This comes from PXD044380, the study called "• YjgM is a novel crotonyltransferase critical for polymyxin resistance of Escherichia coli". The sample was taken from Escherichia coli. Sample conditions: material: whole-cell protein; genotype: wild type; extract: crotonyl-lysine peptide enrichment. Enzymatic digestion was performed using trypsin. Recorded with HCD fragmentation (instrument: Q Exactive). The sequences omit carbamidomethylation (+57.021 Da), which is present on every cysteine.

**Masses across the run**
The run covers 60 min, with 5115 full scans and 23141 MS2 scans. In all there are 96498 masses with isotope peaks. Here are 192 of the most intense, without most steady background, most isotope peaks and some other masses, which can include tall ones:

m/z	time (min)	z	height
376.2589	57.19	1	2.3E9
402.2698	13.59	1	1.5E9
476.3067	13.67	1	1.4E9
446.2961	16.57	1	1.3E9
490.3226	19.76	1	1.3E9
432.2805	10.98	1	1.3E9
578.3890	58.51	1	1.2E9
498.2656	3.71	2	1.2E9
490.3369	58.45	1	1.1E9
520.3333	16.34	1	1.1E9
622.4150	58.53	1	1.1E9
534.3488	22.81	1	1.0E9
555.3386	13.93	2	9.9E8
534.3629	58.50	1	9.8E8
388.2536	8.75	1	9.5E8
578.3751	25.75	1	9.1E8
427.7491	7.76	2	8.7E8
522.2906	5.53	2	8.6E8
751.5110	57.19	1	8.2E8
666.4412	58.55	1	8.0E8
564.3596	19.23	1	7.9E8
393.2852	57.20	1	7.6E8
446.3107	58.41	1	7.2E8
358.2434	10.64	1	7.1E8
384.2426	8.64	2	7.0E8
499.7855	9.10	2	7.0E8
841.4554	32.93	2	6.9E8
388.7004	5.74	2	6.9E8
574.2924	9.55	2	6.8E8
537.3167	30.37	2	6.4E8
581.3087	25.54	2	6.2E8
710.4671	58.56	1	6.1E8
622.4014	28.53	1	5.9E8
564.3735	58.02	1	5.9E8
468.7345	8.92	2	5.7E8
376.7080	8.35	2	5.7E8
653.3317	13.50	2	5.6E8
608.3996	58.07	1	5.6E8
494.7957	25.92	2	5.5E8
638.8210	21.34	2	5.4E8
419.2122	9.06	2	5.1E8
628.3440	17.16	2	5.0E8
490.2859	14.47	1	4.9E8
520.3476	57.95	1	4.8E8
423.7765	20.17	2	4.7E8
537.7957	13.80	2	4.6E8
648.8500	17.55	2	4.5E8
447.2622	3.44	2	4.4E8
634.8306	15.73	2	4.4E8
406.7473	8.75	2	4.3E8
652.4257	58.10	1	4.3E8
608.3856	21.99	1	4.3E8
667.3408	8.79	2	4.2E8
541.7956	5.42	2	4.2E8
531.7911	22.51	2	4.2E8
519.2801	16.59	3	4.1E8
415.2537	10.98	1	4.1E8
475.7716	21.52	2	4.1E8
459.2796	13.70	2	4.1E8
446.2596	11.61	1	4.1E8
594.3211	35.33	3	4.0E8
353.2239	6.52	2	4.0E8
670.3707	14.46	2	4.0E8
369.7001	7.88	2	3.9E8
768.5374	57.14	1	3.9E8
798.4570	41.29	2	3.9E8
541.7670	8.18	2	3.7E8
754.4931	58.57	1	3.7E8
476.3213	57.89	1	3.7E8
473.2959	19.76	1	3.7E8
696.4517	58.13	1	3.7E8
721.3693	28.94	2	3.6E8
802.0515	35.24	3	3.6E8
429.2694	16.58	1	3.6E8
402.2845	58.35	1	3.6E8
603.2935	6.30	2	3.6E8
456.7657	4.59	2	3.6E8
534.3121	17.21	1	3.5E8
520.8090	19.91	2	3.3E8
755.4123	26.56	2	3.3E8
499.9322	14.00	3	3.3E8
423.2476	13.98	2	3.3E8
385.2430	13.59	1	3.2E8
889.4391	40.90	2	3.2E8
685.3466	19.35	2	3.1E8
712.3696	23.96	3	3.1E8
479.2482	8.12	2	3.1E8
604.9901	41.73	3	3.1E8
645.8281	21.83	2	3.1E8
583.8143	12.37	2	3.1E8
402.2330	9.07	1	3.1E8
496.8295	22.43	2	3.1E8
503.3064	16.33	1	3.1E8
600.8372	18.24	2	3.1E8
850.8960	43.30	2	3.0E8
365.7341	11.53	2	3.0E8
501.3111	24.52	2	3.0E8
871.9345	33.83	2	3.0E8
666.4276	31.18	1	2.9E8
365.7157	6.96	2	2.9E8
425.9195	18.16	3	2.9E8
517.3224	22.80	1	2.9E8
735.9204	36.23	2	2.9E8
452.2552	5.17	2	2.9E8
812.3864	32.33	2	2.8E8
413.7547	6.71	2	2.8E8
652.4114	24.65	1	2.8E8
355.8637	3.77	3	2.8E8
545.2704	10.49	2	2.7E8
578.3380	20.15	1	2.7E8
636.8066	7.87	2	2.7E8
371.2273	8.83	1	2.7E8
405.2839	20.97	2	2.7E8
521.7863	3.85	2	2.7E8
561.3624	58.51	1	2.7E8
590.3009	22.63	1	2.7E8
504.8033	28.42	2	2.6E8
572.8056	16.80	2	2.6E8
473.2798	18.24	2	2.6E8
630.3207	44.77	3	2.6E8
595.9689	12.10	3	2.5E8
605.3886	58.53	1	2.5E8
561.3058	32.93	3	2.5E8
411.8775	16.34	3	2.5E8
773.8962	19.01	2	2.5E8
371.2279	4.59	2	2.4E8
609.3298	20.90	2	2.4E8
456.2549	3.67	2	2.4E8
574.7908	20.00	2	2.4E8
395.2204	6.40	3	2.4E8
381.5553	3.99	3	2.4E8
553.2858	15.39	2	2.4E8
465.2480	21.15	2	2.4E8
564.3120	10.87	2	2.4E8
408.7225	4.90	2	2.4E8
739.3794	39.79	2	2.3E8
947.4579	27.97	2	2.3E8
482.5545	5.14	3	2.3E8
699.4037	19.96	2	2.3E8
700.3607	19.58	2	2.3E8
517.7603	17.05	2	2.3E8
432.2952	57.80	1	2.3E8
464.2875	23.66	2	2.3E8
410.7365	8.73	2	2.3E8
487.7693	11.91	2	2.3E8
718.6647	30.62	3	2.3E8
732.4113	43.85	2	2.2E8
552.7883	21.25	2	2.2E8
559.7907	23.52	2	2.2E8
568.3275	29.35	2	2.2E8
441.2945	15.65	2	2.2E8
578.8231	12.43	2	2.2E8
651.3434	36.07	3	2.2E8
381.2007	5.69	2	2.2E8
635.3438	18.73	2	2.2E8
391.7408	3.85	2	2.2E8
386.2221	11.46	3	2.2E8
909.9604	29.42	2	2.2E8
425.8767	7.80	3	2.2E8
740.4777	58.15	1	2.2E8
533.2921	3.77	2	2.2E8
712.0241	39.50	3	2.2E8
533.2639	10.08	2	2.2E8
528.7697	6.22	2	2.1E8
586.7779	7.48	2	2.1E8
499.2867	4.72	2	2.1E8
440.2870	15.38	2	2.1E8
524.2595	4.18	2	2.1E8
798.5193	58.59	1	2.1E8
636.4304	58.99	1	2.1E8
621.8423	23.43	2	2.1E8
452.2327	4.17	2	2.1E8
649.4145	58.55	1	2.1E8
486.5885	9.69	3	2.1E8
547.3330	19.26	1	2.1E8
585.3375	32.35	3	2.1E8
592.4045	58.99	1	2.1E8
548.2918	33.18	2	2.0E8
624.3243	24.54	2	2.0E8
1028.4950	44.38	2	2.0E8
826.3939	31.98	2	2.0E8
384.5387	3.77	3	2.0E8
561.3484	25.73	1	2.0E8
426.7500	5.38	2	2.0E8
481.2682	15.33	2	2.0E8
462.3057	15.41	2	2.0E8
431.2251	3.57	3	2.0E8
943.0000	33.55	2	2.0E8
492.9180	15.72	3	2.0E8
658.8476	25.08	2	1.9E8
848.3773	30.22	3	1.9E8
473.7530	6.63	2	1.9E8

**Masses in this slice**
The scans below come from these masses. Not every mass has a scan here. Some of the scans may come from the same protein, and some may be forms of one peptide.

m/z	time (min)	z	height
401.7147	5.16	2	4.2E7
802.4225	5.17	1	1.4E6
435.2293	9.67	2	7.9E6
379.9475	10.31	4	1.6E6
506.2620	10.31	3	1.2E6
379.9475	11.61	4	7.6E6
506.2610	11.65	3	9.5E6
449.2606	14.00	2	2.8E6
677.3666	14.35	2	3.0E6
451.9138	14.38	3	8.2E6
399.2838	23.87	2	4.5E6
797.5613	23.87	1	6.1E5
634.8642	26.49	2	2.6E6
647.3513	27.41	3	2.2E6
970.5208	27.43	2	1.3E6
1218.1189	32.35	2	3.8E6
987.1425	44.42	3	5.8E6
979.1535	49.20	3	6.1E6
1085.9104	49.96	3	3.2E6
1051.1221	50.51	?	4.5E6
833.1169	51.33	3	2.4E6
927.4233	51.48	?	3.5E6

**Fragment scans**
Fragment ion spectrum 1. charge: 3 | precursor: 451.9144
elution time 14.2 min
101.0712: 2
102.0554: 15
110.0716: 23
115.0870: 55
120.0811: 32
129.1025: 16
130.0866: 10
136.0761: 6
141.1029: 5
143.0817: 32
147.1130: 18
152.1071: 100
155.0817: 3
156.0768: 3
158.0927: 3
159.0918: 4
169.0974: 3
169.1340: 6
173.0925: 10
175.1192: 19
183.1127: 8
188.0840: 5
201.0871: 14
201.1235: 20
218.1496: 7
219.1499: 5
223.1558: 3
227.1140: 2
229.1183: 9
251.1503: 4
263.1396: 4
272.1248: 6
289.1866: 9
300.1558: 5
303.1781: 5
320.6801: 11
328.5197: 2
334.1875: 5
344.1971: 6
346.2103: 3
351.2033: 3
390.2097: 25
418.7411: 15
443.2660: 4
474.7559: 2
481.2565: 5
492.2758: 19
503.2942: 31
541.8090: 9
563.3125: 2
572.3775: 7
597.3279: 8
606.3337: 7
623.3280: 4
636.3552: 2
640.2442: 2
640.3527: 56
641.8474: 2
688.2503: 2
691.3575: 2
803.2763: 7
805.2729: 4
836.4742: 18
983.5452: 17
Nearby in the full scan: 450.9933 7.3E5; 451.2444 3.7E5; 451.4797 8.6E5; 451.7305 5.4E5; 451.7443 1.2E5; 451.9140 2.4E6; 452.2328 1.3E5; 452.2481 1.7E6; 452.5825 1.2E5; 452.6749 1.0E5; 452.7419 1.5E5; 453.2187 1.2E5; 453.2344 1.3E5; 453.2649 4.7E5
Leading candidate: AAEVFK[Crotonyl]HLSQR
Match confidence: near certain
Protein: Flagellar motor switch protein FliG (fliG, P0ABZ3)
Identified fragments: y1 at 175.1192, y2 at 303.1781, y3 at 390.2097, y4 at 503.2942, y5 at 640.3527, y5^2+ at 320.6801, y6 at 836.4742, y6^2+ at 418.7411, y7 at 983.5452, y7^2+ at 492.2758, y8^2+ at 541.8090, y9^2+ at 606.3337, y10^2+ at 641.8474, b2 at 143.0817, b3 at 272.1248, y1-NH3 at 158.0927, y5-NH3 at 623.3280, y9-H2O^2+ at 597.3279, a2 at 115.0870, AE-CO internal at 173.0925, LS-H2O internal at 183.1127, AE internal at 201.0871, LS internal at 201.1235, HL-CO internal at 223.1558, EV internal at 229.1183, HL internal at 251.1503, AEV internal at 300.1558, K[Crotonyl]H internal at 334.1875, FK[Crotonyl] internal at 344.1971, VFK[Crotonyl] internal at 443.2660, FK[Crotonyl]H internal at 481.2565, imm(Q) at 101.0712, imm(E) at 102.0554, imm(H) at 110.0716, imm(F) at 120.0811

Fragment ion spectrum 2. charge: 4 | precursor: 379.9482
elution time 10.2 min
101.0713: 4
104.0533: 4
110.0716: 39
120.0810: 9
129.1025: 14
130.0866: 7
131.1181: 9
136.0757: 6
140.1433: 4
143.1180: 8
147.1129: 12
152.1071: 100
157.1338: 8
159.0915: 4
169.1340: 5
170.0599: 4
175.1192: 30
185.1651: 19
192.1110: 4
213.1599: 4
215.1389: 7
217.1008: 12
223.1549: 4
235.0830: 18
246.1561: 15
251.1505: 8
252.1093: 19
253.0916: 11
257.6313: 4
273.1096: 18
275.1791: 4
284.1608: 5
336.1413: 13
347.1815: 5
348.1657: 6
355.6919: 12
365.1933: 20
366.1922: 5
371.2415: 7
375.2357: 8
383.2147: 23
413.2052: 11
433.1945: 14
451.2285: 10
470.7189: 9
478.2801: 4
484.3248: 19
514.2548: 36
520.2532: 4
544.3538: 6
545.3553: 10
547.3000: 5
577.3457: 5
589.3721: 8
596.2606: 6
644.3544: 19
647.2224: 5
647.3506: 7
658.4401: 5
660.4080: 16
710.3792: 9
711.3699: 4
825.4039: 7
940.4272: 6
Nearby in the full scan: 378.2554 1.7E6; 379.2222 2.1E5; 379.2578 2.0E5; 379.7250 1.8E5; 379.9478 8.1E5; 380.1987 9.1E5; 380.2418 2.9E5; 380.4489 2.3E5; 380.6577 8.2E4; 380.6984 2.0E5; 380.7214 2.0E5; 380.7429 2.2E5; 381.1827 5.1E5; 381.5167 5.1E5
Leading candidate: LNHLVDDK[Crotonyl]MHAR
Match confidence: near certain
Protein: DNA-directed RNA polymerase subunit beta (rpoB, P0A8V4)
Identified fragments: y1 at 175.1192, y2 at 246.1561, y3 at 383.2147, y3^2+ at 192.1110, y4 at 514.2548, y4^2+ at 257.6313, y5 at 710.3792, y5^2+ at 355.6919, y6 at 825.4039, y6^2+ at 413.2052, y7 at 940.4272, y7^2+ at 470.7189, y8^2+ at 520.2532, b3 at 365.1933, b4 at 478.2801, b5 at 577.3457, y3-NH3 at 366.1922, b3-H2O at 347.1815, b3-NH3 at 348.1657, imm(M) at 104.0533, imm(H) at 110.0716

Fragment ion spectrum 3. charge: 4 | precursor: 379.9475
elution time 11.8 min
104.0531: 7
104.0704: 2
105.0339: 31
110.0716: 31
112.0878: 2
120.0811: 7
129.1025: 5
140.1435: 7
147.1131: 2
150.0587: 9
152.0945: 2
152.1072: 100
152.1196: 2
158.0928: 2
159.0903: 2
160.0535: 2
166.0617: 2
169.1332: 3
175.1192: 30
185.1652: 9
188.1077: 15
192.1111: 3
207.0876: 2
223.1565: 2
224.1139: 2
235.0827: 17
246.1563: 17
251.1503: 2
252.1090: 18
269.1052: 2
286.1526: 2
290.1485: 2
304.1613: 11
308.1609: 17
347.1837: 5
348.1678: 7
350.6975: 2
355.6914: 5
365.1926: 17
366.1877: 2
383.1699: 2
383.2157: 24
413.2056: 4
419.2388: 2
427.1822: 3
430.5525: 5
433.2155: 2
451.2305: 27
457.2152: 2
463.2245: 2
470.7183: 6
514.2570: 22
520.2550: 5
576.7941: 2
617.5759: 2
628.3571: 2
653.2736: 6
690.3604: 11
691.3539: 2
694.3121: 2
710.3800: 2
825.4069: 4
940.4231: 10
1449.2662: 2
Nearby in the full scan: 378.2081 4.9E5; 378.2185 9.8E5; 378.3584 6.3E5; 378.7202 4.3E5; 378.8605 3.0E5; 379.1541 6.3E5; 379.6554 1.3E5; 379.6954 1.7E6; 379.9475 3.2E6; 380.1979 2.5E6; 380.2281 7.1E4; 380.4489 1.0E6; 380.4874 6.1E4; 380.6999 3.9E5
The same precursor as scan 2, but 2 min later. Recurring here: that scan's y4, y5, y5^2+, y6, y6^2+, y7, y7^2+ and y8^2+.
Leading candidate: LNHLVDDK[Crotonyl]MHAR
Match confidence: near certain
Protein: DNA-directed RNA polymerase subunit beta (rpoB, P0A8V4)
Identified fragments: y1 at 175.1192, y2 at 246.1563, y3 at 383.2157, y3^2+ at 192.1111, y4 at 514.2570, y5 at 710.3800, y5^2+ at 355.6914, y6 at 825.4069, y6^2+ at 413.2056, y7 at 940.4231, y7^2+ at 470.7183, y8^2+ at 520.2550, y9^2+ at 576.7941, y10^3+ at 430.5525, b3 at 365.1926, y1-NH3 at 158.0928, y3-NH3 at 366.1877, b3-H2O at 347.1837, b3-NH3 at 348.1678, DDK[Crotonyl] internal at 427.1822, imm(M) at 104.0531, imm(H) at 110.0716, imm(R-NH3) at 112.0878

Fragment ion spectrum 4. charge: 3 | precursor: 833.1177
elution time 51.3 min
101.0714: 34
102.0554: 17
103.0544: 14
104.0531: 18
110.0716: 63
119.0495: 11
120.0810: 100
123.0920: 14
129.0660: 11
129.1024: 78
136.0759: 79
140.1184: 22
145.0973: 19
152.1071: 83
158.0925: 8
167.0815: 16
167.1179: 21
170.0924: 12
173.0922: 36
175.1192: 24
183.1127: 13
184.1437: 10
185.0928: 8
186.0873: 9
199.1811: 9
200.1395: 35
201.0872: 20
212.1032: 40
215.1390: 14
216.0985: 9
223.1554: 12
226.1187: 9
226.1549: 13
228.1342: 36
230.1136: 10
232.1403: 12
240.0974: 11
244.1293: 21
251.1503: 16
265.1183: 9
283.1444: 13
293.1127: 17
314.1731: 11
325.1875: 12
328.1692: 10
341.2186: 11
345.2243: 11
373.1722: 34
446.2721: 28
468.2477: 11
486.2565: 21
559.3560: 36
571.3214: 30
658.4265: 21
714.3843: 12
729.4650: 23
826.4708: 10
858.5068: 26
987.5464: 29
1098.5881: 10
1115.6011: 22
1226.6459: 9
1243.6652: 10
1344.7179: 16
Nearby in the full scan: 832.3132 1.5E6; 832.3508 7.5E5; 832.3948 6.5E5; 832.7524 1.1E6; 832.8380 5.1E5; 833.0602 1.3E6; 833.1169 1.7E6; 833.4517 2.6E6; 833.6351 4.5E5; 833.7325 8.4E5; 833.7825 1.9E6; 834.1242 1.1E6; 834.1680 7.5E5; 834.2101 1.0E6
Leading candidate: TAAEIINLMK[Crotonyl]TQQEEAVITAVR
Match confidence: near certain
Protein: Flagellar motor switch protein FliG (fliG, P0ABZ3)
Identified fragments: y1 at 175.1192, y3 at 345.2243, y4 at 446.2721, y5 at 559.3560, y6 at 658.4265, y7 at 729.4650, y8 at 858.5068, y9 at 987.5464, y10 at 1115.6011, y11 at 1243.6652, y12 at 1344.7179, b2 at 173.0922, b3 at 244.1293, b4 at 373.1722, b5 at 486.2565, b8 at 826.4708, y1-NH3 at 158.0925, y10-NH3 at 1098.5881, y11-NH3 at 1226.6459, b3-H2O at 226.1187, b5-H2O at 468.2477, a2 at 145.0973, AEI internal at 314.1731, IIN internal at 341.2186, imm(Q) at 101.0714, imm(E) at 102.0554, imm(M) at 104.0531

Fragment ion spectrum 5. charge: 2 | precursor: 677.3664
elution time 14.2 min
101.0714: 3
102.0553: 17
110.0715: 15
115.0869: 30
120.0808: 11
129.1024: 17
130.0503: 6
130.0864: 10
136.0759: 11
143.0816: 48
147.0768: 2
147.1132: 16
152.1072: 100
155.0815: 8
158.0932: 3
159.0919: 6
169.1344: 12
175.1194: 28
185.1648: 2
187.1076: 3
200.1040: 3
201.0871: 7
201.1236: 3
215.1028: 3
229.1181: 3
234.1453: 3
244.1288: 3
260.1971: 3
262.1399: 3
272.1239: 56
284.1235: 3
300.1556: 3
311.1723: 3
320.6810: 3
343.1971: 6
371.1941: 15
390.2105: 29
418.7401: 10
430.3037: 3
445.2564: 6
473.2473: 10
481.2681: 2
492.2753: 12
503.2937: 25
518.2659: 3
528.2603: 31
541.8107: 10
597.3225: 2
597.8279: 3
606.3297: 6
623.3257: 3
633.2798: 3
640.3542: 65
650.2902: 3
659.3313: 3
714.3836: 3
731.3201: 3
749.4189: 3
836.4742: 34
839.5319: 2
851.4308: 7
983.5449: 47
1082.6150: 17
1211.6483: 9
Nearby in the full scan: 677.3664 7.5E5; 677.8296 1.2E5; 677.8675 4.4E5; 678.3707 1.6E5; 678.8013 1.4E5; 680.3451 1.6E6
Same neutral mass as scan 1, in a different charge state and at about the same time. Shared peaks include that scan's y5, y5^2+, y6, y6^2+, y7, y7^2+, y8^2+ and y9^2+.
Leading candidate: AAEVFK[Crotonyl]HLSQR
Match confidence: near certain
Protein: Flagellar motor switch protein FliG (fliG, P0ABZ3)
Identified fragments: y1 at 175.1194, y3 at 390.2105, y4 at 503.2937, y5 at 640.3542, y5^2+ at 320.6810, y6 at 836.4742, y6^2+ at 418.7401, y7 at 983.5449, y7^2+ at 492.2753, y8 at 1082.6150, y8^2+ at 541.8107, y9 at 1211.6483, y9^2+ at 606.3297, b2 at 143.0816, b3 at 272.1239, b4 at 371.1941, b5 at 518.2659, b6 at 714.3836, y1-NH3 at 158.0932, y5-NH3 at 623.3257, y9-H2O^2+ at 597.3225, a2 at 115.0869, a3 at 244.1288, a4 at 343.1971, AE internal at 201.0871, LS internal at 201.1236, EV internal at 229.1181, AEV internal at 300.1556, imm(Q) at 101.0714, imm(E) at 102.0553, imm(H) at 110.0715, imm(F) at 120.0808, y9-H2O^2+ iso1 at 597.8279

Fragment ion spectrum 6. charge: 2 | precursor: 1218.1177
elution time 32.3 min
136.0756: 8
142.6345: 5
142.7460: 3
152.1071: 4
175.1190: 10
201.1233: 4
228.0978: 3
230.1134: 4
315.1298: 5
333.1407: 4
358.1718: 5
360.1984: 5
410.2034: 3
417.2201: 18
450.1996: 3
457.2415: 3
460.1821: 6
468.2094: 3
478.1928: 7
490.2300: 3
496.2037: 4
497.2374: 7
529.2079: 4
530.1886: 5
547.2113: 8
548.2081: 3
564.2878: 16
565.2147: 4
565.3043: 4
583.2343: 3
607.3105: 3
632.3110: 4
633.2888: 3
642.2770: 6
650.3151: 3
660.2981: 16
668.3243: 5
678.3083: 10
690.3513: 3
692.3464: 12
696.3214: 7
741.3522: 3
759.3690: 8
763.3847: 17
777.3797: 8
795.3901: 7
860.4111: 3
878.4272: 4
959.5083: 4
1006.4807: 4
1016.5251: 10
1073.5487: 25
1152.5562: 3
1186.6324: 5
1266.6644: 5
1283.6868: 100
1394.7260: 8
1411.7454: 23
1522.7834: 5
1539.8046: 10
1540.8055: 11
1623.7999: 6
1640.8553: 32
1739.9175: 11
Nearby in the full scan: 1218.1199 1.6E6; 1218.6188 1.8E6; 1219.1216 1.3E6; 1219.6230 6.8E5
Leading candidate: STGSYSLVTQQPLGGK[Crotonyl]AQFGGQR
Match confidence: near certain
Protein: DNA-directed RNA polymerase subunit beta (rpoB, P0A8V4)
Identified fragments: y1 at 175.1190, y3 at 360.1984, y4 at 417.2201, y5 at 564.2878, y6 at 692.3464, y7 at 763.3847, y8 at 959.5083, y9 at 1016.5251, y10 at 1073.5487, y11 at 1186.6324, y12 at 1283.6868, y13 at 1411.7454, y14 at 1539.8046, y15 at 1640.8553, y16 at 1739.9175, b4 at 333.1407, b5 at 496.2037, b6 at 583.2343, b7 at 696.3214, b8 at 795.3901, b11 at 1152.5562, y12-NH3 at 1266.6644, y13-NH3 at 1394.7260, y14-NH3 at 1522.7834, b3-H2O at 228.0978, b4-H2O at 315.1298, b5-H2O at 478.1928, b7-H2O at 678.3083, b8-H2O at 777.3797, b9-H2O at 878.4272, b10-H2O at 1006.4807, a5 at 468.2094, a7 at 668.3243, SL internal at 201.1233, TQ internal at 230.1134, TQQ internal at 358.1718, VTQQ internal at 457.2415, imm(Y) at 136.0756, y14 iso1 at 1540.8055

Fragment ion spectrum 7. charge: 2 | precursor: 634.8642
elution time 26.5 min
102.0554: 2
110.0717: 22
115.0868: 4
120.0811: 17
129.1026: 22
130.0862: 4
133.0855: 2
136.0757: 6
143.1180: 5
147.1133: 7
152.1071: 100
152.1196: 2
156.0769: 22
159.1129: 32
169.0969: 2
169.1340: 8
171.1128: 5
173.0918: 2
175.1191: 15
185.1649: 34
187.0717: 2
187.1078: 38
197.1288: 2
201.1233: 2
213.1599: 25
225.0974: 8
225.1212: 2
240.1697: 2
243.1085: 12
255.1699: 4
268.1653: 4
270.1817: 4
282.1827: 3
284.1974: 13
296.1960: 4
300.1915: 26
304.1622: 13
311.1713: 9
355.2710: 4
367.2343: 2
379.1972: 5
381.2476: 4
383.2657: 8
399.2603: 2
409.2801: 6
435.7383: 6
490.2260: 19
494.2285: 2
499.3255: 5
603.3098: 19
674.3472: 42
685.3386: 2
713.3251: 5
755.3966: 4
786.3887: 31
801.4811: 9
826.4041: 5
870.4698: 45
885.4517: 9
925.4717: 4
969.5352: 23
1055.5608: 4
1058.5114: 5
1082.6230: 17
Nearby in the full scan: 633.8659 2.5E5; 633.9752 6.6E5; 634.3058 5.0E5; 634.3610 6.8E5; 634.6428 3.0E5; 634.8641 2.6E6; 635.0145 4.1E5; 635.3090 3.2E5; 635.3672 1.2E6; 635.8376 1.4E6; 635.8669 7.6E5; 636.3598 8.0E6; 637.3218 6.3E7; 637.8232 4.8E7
Leading candidate: SVLVK[Crotonyl]ALGEER
Match confidence: near certain
Protein: Flagellar motor switch protein FliG (fliG, P0ABZ3)
Identified fragments: y1 at 175.1191, y2 at 304.1622, y4 at 490.2260, y5 at 603.3098, y6 at 674.3472, y7 at 870.4698, y7^2+ at 435.7383, y8 at 969.5352, y9 at 1082.6230, b2 at 187.1078, b3 at 300.1915, b4 at 399.2603, b2-H2O at 169.0969, b3-H2O at 282.1827, b4-H2O at 381.2476, a2 at 159.1129, VK[Crotonyl]A internal at 367.2343, LVK[Crotonyl] internal at 409.2801, imm(E) at 102.0554

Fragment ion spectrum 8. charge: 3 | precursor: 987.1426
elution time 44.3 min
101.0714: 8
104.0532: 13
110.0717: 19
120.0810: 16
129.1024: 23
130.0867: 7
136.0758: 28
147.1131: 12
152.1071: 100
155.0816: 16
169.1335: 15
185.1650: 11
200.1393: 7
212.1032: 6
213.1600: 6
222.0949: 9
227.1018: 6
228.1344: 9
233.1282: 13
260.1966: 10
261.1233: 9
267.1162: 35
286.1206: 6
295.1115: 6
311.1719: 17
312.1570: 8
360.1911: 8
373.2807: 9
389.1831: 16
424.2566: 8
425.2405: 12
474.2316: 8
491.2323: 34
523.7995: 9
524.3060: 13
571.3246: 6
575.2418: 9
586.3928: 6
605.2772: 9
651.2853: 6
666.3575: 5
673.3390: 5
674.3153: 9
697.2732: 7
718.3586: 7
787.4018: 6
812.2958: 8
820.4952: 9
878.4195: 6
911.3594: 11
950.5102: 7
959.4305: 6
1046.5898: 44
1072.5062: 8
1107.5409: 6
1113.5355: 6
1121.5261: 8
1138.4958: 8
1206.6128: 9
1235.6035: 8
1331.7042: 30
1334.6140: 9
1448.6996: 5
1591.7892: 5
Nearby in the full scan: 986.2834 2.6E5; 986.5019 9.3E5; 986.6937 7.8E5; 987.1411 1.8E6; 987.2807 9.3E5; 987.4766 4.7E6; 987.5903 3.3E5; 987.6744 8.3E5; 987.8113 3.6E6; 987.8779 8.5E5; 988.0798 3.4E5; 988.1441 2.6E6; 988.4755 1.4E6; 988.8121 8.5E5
Leading candidate: MYK[Crotonyl]NIVDGNHQMEPGMPESFNVLLK
Match confidence: near certain
Protein: DNA-directed RNA polymerase subunit beta (rpoB, P0A8V4)
Identified fragments: y1 at 147.1131, y2 at 260.1966, y3 at 373.2807, y5 at 586.3928, y7 at 820.4952, y9 at 1046.5898, y9^2+ at 523.7995, y12 at 1331.7042, y12^2+ at 666.3575, y14 at 1591.7892, y20^2+ at 1121.5261, b2 at 295.1115, b3 at 491.2323, b4 at 605.2772, b5 at 718.3586, y1-H2O at 129.1024, y1-NH3 at 130.0867, a2 at 267.1162, PG internal at 155.0816, IV-CO internal at 185.1650, NI-CO internal at 200.1393, IV internal at 213.1600, EP internal at 227.1018, NI internal at 228.1344, PGM internal at 286.1206, K[Crotonyl]N internal at 311.1719, YK[Crotonyl] internal at 360.1911, K[Crotonyl]NI internal at 424.2566, YK[Crotonyl]N internal at 474.2316, PESFNV internal at 674.3153, imm(Q) at 101.0714, imm(M) at 104.0532, imm(H) at 110.0717, imm(F) at 120.0810, imm(Y) at 136.0758

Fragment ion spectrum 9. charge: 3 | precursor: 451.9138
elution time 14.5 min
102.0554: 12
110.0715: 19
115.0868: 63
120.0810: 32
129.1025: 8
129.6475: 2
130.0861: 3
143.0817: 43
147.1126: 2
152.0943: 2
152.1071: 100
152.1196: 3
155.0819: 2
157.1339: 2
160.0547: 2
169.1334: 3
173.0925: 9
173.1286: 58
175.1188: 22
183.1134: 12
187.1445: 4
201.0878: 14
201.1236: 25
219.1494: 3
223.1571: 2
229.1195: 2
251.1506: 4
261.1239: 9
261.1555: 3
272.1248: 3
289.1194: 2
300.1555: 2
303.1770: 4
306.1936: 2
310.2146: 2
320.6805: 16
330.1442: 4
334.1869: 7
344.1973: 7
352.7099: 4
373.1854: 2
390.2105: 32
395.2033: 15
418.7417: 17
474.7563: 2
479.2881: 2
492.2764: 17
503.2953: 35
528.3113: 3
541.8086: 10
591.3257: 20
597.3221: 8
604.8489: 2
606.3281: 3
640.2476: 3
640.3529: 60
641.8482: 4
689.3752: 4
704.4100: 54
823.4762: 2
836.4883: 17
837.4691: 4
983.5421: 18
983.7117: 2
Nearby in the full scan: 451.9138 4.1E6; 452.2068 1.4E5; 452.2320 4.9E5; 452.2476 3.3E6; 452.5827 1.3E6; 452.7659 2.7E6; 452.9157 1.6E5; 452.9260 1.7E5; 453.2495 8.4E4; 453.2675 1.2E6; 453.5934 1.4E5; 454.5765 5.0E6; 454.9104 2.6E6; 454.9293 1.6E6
Same neutral mass as scan 5, at another charge and at about the same time. Shared peaks include scan 5's y4, y5, y5^2+, y6^2+, y7, y7^2+, y8^2+ and y9^2+.
Leading candidate: AAEVFK[Crotonyl]HLSQR
Match confidence: near certain
Protein: Flagellar motor switch protein FliG (fliG, P0ABZ3)
Identified fragments: y1 at 175.1188, y2 at 303.1770, y2^2+ at 152.0943, y3 at 390.2105, y4 at 503.2953, y5 at 640.3529, y5^2+ at 320.6805, y6^2+ at 418.7417, y7 at 983.5421, y7^2+ at 492.2764, y8^2+ at 541.8086, y9^2+ at 606.3281, y10^2+ at 641.8482, b2 at 143.0817, b3 at 272.1248, y3-NH3 at 373.1854, y9-H2O^2+ at 597.3221, a2 at 115.0868, AE-CO internal at 173.0925, LS-CO internal at 173.1286, LS-H2O internal at 183.1134, AE internal at 201.0878, LS internal at 201.1236, HL-CO internal at 223.1571, EV internal at 229.1195, HL internal at 251.1506, AEV internal at 300.1555, K[Crotonyl]H-CO internal at 306.1936, K[Crotonyl]H internal at 334.1869, FK[Crotonyl] internal at 344.1973, imm(E) at 102.0554, imm(H) at 110.0715, imm(F) at 120.0810

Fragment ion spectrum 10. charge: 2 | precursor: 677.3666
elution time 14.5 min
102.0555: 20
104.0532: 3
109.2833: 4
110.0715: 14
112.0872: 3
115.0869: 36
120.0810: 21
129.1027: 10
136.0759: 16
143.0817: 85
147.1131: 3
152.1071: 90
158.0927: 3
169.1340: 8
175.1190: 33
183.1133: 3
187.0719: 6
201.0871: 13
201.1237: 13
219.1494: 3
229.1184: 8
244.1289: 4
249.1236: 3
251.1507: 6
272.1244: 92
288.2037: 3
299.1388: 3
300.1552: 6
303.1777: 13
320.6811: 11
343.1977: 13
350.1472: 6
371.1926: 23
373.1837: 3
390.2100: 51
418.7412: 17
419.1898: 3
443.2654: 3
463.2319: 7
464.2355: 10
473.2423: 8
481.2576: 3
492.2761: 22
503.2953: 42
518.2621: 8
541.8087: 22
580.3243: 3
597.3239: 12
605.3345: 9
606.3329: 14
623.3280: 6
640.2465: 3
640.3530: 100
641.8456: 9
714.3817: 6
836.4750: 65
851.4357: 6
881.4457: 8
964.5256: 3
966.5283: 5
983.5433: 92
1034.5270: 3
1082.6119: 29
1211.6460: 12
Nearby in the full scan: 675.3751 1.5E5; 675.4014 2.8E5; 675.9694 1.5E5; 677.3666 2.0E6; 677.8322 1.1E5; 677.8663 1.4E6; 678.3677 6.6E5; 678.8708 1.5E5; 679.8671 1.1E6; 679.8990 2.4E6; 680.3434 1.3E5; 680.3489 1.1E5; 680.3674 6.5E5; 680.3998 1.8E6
The same precursor as scan 5 and at about the same time. The peaks in common include scan 5's y6, y6^2+, y7, y7^2+, y8, y8^2+, y9 and y9^2+.
Leading candidate: AAEVFK[Crotonyl]HLSQR
Match confidence: near certain
Protein: Flagellar motor switch protein FliG (fliG, P0ABZ3)
Identified fragments: y1 at 175.1190, y2 at 303.1777, y3 at 390.2100, y4 at 503.2953, y5 at 640.3530, y5^2+ at 320.6811, y6 at 836.4750, y6^2+ at 418.7412, y7 at 983.5433, y7^2+ at 492.2761, y8 at 1082.6119, y8^2+ at 541.8087, y9 at 1211.6460, y9^2+ at 606.3329, y10^2+ at 641.8456, b2 at 143.0817, b3 at 272.1244, b4 at 371.1926, b5 at 518.2621, b6 at 714.3817, b7 at 851.4357, b8 at 964.5256, y1-NH3 at 158.0927, y3-NH3 at 373.1837, y5-NH3 at 623.3280, y9-H2O^2+ at 597.3239, b9-NH3 at 1034.5270, a2 at 115.0869, a3 at 244.1289, a4 at 343.1977, LS-H2O internal at 183.1133, AE internal at 201.0871, LS internal at 201.1237, EV internal at 229.1184, HL internal at 251.1507, AEV internal at 300.1552, VFK[Crotonyl] internal at 443.2654, FK[Crotonyl]H internal at 481.2576, VFK[Crotonyl]H internal at 580.3243, imm(E) at 102.0555, imm(H) at 110.0715, imm(R-NH3) at 112.0872, imm(F) at 120.0810

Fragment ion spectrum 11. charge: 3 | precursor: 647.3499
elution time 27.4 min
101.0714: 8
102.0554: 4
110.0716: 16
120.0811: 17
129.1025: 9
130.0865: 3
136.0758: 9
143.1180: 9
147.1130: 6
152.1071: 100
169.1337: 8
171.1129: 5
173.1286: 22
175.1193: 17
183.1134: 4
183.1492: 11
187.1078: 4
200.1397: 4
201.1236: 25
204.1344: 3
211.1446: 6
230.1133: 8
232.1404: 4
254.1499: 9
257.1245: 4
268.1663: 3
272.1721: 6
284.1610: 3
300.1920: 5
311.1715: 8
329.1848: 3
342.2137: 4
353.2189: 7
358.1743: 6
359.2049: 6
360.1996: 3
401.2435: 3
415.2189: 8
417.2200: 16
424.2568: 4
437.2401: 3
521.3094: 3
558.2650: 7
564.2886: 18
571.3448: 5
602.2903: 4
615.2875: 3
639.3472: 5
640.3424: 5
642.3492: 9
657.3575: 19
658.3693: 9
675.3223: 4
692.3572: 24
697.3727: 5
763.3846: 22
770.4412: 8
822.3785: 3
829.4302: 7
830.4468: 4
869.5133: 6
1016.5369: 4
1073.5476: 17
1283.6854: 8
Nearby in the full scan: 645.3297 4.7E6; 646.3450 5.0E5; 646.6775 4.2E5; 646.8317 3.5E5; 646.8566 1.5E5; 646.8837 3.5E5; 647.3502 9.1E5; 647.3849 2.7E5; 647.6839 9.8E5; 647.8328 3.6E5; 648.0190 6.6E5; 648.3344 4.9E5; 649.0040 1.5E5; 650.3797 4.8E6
Against scan 6, the neutral mass is about 495.19 Da lighter. Shared peaks include scan 6's y1, y3, y4, y5, y7, y9, y10 and y12. Moved by the same mass: that scan's b7 to 201.1236 (b2 here), b8 to 300.1920 (b3 here), b11 to 657.3575 (b6 here).
Leading candidate: SLVTQQPLGGK[Crotonyl]AQFGGQR
Match confidence: very likely
Protein: DNA-directed RNA polymerase subunit beta (rpoB, P0A8V4)
Identified fragments: y1 at 175.1193, y3 at 360.1996, y4 at 417.2200, y5 at 564.2886, y7 at 763.3846, y9 at 1016.5369, y10 at 1073.5476, y12 at 1283.6854, y12^2+ at 642.3492, b2 at 201.1236, b3 at 300.1920, b4 at 401.2435, b6 at 657.3575, y6-NH3 at 675.3223, b2-H2O at 183.1134, b6-H2O at 639.3472, a2 at 173.1286, LG-CO internal at 143.1180, LG internal at 171.1129, PL-CO internal at 183.1492, PL internal at 211.1446, TQ internal at 230.1133, GK[Crotonyl] internal at 254.1499, QQ internal at 257.1245, K[Crotonyl]A internal at 268.1663, GGK[Crotonyl] internal at 311.1715, VTQ internal at 329.1848, TQQ internal at 358.1743, LGGK[Crotonyl] internal at 424.2568, PLGGK[Crotonyl] internal at 521.3094, imm(Q) at 101.0714, imm(F) at 120.0811

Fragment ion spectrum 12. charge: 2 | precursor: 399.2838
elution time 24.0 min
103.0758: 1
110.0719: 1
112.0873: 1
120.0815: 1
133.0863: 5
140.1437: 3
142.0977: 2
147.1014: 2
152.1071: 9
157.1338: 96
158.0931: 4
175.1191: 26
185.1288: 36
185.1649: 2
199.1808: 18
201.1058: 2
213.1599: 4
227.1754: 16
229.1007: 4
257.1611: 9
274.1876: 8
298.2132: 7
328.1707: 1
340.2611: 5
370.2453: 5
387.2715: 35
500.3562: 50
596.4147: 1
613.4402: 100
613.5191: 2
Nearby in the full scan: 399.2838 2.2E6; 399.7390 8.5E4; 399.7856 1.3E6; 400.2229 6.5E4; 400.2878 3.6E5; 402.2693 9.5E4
Leading candidate: AILLIVR
Match confidence: very likely
Protein: Flagellar motor switch protein FliG (fliG, P0ABZ3)
Identified fragments: y1 at 175.1191, y2 at 274.1876, y3 at 387.2715, y4 at 500.3562, y5 at 613.4402, b2 at 185.1288, b3 at 298.2132, y1-NH3 at 158.0931, y2-NH3 at 257.1611, y3-NH3 at 370.2453, y5-NH3 at 596.4147, a2 at 157.1338, IV-CO internal at 185.1649, IL-CO internal at 199.1808, IV internal at 213.1599, IL internal at 227.1754, ILL internal at 340.2611, imm(R-NH3) at 112.0873

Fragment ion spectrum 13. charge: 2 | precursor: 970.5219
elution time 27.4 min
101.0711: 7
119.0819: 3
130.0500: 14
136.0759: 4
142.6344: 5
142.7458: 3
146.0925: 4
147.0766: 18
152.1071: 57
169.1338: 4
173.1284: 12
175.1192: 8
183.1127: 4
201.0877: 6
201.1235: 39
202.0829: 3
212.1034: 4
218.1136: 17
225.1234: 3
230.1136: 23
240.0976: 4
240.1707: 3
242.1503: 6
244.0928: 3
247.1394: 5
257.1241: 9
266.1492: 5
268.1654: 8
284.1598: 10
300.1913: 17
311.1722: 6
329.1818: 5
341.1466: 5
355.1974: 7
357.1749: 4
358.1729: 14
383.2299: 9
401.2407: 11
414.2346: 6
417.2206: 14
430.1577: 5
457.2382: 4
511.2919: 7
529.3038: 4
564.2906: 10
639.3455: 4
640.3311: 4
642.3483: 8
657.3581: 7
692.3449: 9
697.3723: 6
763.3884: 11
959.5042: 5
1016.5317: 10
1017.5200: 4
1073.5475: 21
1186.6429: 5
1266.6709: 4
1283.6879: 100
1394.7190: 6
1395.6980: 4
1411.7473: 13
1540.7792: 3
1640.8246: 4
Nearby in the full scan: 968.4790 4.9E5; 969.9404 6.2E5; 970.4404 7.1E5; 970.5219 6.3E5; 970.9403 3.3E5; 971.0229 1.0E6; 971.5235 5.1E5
Same neutral mass as scan 11, in a different charge state and at about the same time. The peaks in common include scan 11's y1, y4, y5, y7, y9, y10, y12 and y12^2+.
Leading candidate: SLVTQQPLGGK[Crotonyl]AQFGGQR
Match confidence: very likely
Protein: DNA-directed RNA polymerase subunit beta (rpoB, P0A8V4)
Identified fragments: y1 at 175.1192, y4 at 417.2206, y5 at 564.2906, y6 at 692.3449, y7 at 763.3884, y8 at 959.5042, y9 at 1016.5317, y10 at 1073.5475, y11 at 1186.6429, y12 at 1283.6879, y12^2+ at 642.3483, y13 at 1411.7473, b2 at 201.1235, b3 at 300.1913, b4 at 401.2407, b5 at 529.3038, b6 at 657.3581, y12-NH3 at 1266.6709, y13-NH3 at 1394.7190, b2-H2O at 183.1127, b4-H2O at 383.2299, b5-H2O at 511.2919, b6-H2O at 639.3455, b6-NH3 at 640.3311, a2 at 173.1284, TQ-H2O internal at 212.1034, TQ internal at 230.1136, K[Crotonyl]A-CO internal at 240.1707, QQ internal at 257.1241, K[Crotonyl]A internal at 268.1654, GGK[Crotonyl] internal at 311.1722, VTQ internal at 329.1818, TQQ internal at 358.1729, VTQQ internal at 457.2382, imm(Q) at 101.0711

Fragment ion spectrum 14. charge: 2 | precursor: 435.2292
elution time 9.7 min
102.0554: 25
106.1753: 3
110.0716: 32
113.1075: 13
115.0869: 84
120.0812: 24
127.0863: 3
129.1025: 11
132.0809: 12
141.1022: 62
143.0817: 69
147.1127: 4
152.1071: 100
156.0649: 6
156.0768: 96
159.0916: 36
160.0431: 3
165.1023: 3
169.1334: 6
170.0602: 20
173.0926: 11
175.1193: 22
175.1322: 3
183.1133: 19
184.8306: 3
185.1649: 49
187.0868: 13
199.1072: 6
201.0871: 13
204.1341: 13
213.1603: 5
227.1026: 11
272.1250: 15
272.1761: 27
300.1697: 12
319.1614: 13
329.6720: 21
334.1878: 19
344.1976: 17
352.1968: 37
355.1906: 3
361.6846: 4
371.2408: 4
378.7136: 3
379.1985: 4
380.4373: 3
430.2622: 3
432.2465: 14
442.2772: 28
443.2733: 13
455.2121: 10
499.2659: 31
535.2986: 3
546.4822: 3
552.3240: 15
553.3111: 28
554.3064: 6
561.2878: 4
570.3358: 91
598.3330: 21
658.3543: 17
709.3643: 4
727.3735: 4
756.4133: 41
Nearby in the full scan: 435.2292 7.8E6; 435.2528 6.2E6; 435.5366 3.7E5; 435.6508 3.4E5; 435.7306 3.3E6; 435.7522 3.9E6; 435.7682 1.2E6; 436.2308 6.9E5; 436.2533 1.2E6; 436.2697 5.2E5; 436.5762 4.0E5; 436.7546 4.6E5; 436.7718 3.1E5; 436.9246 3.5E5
Against scan 5, this peptide measures about 484.27 Da lighter. Shared peaks include that scan's b2 and b3. Moved by the same mass: that scan's y5 to 156.0768 (y1 here), y6 to 352.1968 (y2 here), y7 to 499.2659 (y3 here), y8 to 598.3330 (y4 here), y9 to 727.3735 (y5 here).
Leading candidate: AAEVFK[Crotonyl]H
Match confidence: very likely
Protein: Flagellar motor switch protein FliG (fliG, P0ABZ3)
Identified fragments: y1 at 156.0768, y2 at 352.1968, y3 at 499.2659, y4 at 598.3330, y5 at 727.3735, b2 at 143.0817, b3 at 272.1250, y2-H2O at 334.1878, y5-H2O at 709.3643, y5-H2O^2+ at 355.1906, a2 at 115.0869, imm(E) at 102.0554, imm(H) at 110.0716, imm(F) at 120.0812

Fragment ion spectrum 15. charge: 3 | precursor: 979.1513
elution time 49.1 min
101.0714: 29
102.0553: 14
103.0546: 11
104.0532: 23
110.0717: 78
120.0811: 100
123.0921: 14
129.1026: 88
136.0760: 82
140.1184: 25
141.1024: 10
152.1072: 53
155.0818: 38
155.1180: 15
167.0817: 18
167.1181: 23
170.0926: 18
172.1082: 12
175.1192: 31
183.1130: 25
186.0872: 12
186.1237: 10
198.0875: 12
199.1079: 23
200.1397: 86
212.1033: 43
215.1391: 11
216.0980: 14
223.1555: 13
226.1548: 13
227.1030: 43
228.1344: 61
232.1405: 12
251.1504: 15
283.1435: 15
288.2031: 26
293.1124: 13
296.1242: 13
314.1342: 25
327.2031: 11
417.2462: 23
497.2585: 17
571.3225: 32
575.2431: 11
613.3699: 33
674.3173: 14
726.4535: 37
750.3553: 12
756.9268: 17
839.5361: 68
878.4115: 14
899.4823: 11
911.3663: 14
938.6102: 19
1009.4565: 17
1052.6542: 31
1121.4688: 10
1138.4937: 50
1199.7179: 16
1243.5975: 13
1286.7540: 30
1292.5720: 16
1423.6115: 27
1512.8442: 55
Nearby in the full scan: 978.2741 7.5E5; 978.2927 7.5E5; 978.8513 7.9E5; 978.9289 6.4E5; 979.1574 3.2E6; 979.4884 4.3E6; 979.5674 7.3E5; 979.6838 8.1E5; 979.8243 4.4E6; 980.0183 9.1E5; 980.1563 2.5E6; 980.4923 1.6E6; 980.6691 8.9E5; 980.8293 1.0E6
Leading candidate: NIVDGNHQMEPGMPESFNVLLK[Crotonyl]EIR
Match confidence: near certain
Protein: DNA-directed RNA polymerase subunit beta (rpoB, P0A8V4)
Identified fragments: y1 at 175.1192, y2 at 288.2031, y3 at 417.2462, y4 at 613.3699, y5 at 726.4535, y6 at 839.5361, y7 at 938.6102, y8 at 1052.6542, y9 at 1199.7179, y10 at 1286.7540, y12 at 1512.8442, y12^2+ at 756.9268, y15^2+ at 899.4823, b2 at 228.1344, b3 at 327.2031, b7 at 750.3553, b8 at 878.4115, b9 at 1009.4565, b10 at 1138.4937, b12 at 1292.5720, b13 at 1423.6115, b10-NH3 at 1121.4688, a2 at 200.1397, PG internal at 155.0818, EP-CO internal at 199.1079, EP internal at 227.1030, PES-H2O internal at 296.1242, PES internal at 314.1342, PESFN internal at 575.2431, PESFNV internal at 674.3173, imm(Q) at 101.0714, imm(E) at 102.0553, imm(M) at 104.0532, imm(H) at 110.0717, imm(F) at 120.0811

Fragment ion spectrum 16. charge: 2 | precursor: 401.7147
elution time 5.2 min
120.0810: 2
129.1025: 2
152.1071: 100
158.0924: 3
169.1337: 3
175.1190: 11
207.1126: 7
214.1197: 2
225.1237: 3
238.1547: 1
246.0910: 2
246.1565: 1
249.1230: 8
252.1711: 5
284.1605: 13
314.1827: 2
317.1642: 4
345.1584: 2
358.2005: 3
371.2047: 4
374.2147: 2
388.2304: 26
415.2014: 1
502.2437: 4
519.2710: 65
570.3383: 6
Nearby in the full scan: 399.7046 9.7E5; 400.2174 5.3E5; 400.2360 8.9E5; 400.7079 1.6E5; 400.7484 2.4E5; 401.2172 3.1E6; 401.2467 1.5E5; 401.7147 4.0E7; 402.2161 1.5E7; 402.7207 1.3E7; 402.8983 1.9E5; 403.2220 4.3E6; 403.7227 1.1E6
Leading candidate: SK[Crotonyl]MGGVR
Match confidence: near certain
Protein: Flagellar motor switch protein FliG (fliG, P0ABZ3)
Identified fragments: y1 at 175.1190, y4 at 388.2304, y5 at 519.2710, y6^2+ at 358.2005, b2 at 284.1605, b3 at 415.2014, y1-NH3 at 158.0924, y3-NH3 at 314.1827, y4-NH3 at 371.2047, y5-NH3 at 502.2437, GGV internal at 214.1197, MGG internal at 246.0910, MGGV internal at 345.1584

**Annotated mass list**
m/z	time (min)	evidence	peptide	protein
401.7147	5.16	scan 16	SK[Crotonyl]MGGVR	fliG
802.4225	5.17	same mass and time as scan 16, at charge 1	SK[Crotonyl]MGGVR	fliG
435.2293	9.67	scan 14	AAEVFK[Crotonyl]H	fliG
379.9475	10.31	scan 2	LNHLVDDK[Crotonyl]MHAR	rpoB
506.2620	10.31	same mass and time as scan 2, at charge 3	LNHLVDDK[Crotonyl]MHAR	rpoB
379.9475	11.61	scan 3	LNHLVDDK[Crotonyl]MHAR	rpoB
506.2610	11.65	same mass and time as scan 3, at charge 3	LNHLVDDK[Crotonyl]MHAR	rpoB
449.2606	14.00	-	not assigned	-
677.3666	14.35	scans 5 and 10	AAEVFK[Crotonyl]HLSQR	fliG
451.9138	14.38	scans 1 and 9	AAEVFK[Crotonyl]HLSQR	fliG
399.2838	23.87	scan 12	AILLIVR	fliG
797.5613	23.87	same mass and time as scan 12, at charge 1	AILLIVR	fliG
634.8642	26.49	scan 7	SVLVK[Crotonyl]ALGEER	fliG
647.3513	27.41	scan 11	SLVTQQPLGGK[Crotonyl]AQFGGQR	rpoB
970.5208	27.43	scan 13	SLVTQQPLGGK[Crotonyl]AQFGGQR	rpoB
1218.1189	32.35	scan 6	STGSYSLVTQQPLGGK[Crotonyl]AQFGGQR	rpoB
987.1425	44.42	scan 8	MYK[Crotonyl]NIVDGNHQMEPGMPESFNVLLK	rpoB
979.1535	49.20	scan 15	NIVDGNHQMEPGMPESFNVLLK[Crotonyl]EIR	rpoB
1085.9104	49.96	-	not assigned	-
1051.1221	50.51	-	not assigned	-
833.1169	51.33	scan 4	TAAEIINLMK[Crotonyl]TQQEEAVITAVR	fliG
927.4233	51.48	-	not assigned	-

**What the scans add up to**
- Scans 1, 4, 5, 7, 9, 10, 12, 14 and 16: 6 peptides of Flagellar motor switch protein FliG (fliG, P0ABZ3). These scans cover residues 22-32, 79-89, 191-219 and 307-313 of its 331 residues.
- Scans 2, 3, 6, 8, 11, 13 and 15: 5 peptides of DNA-directed RNA polymerase subunit beta (rpoB, P0A8V4). These scans cover residues 1235-1269 and 1304-1331 of its 1342 residues.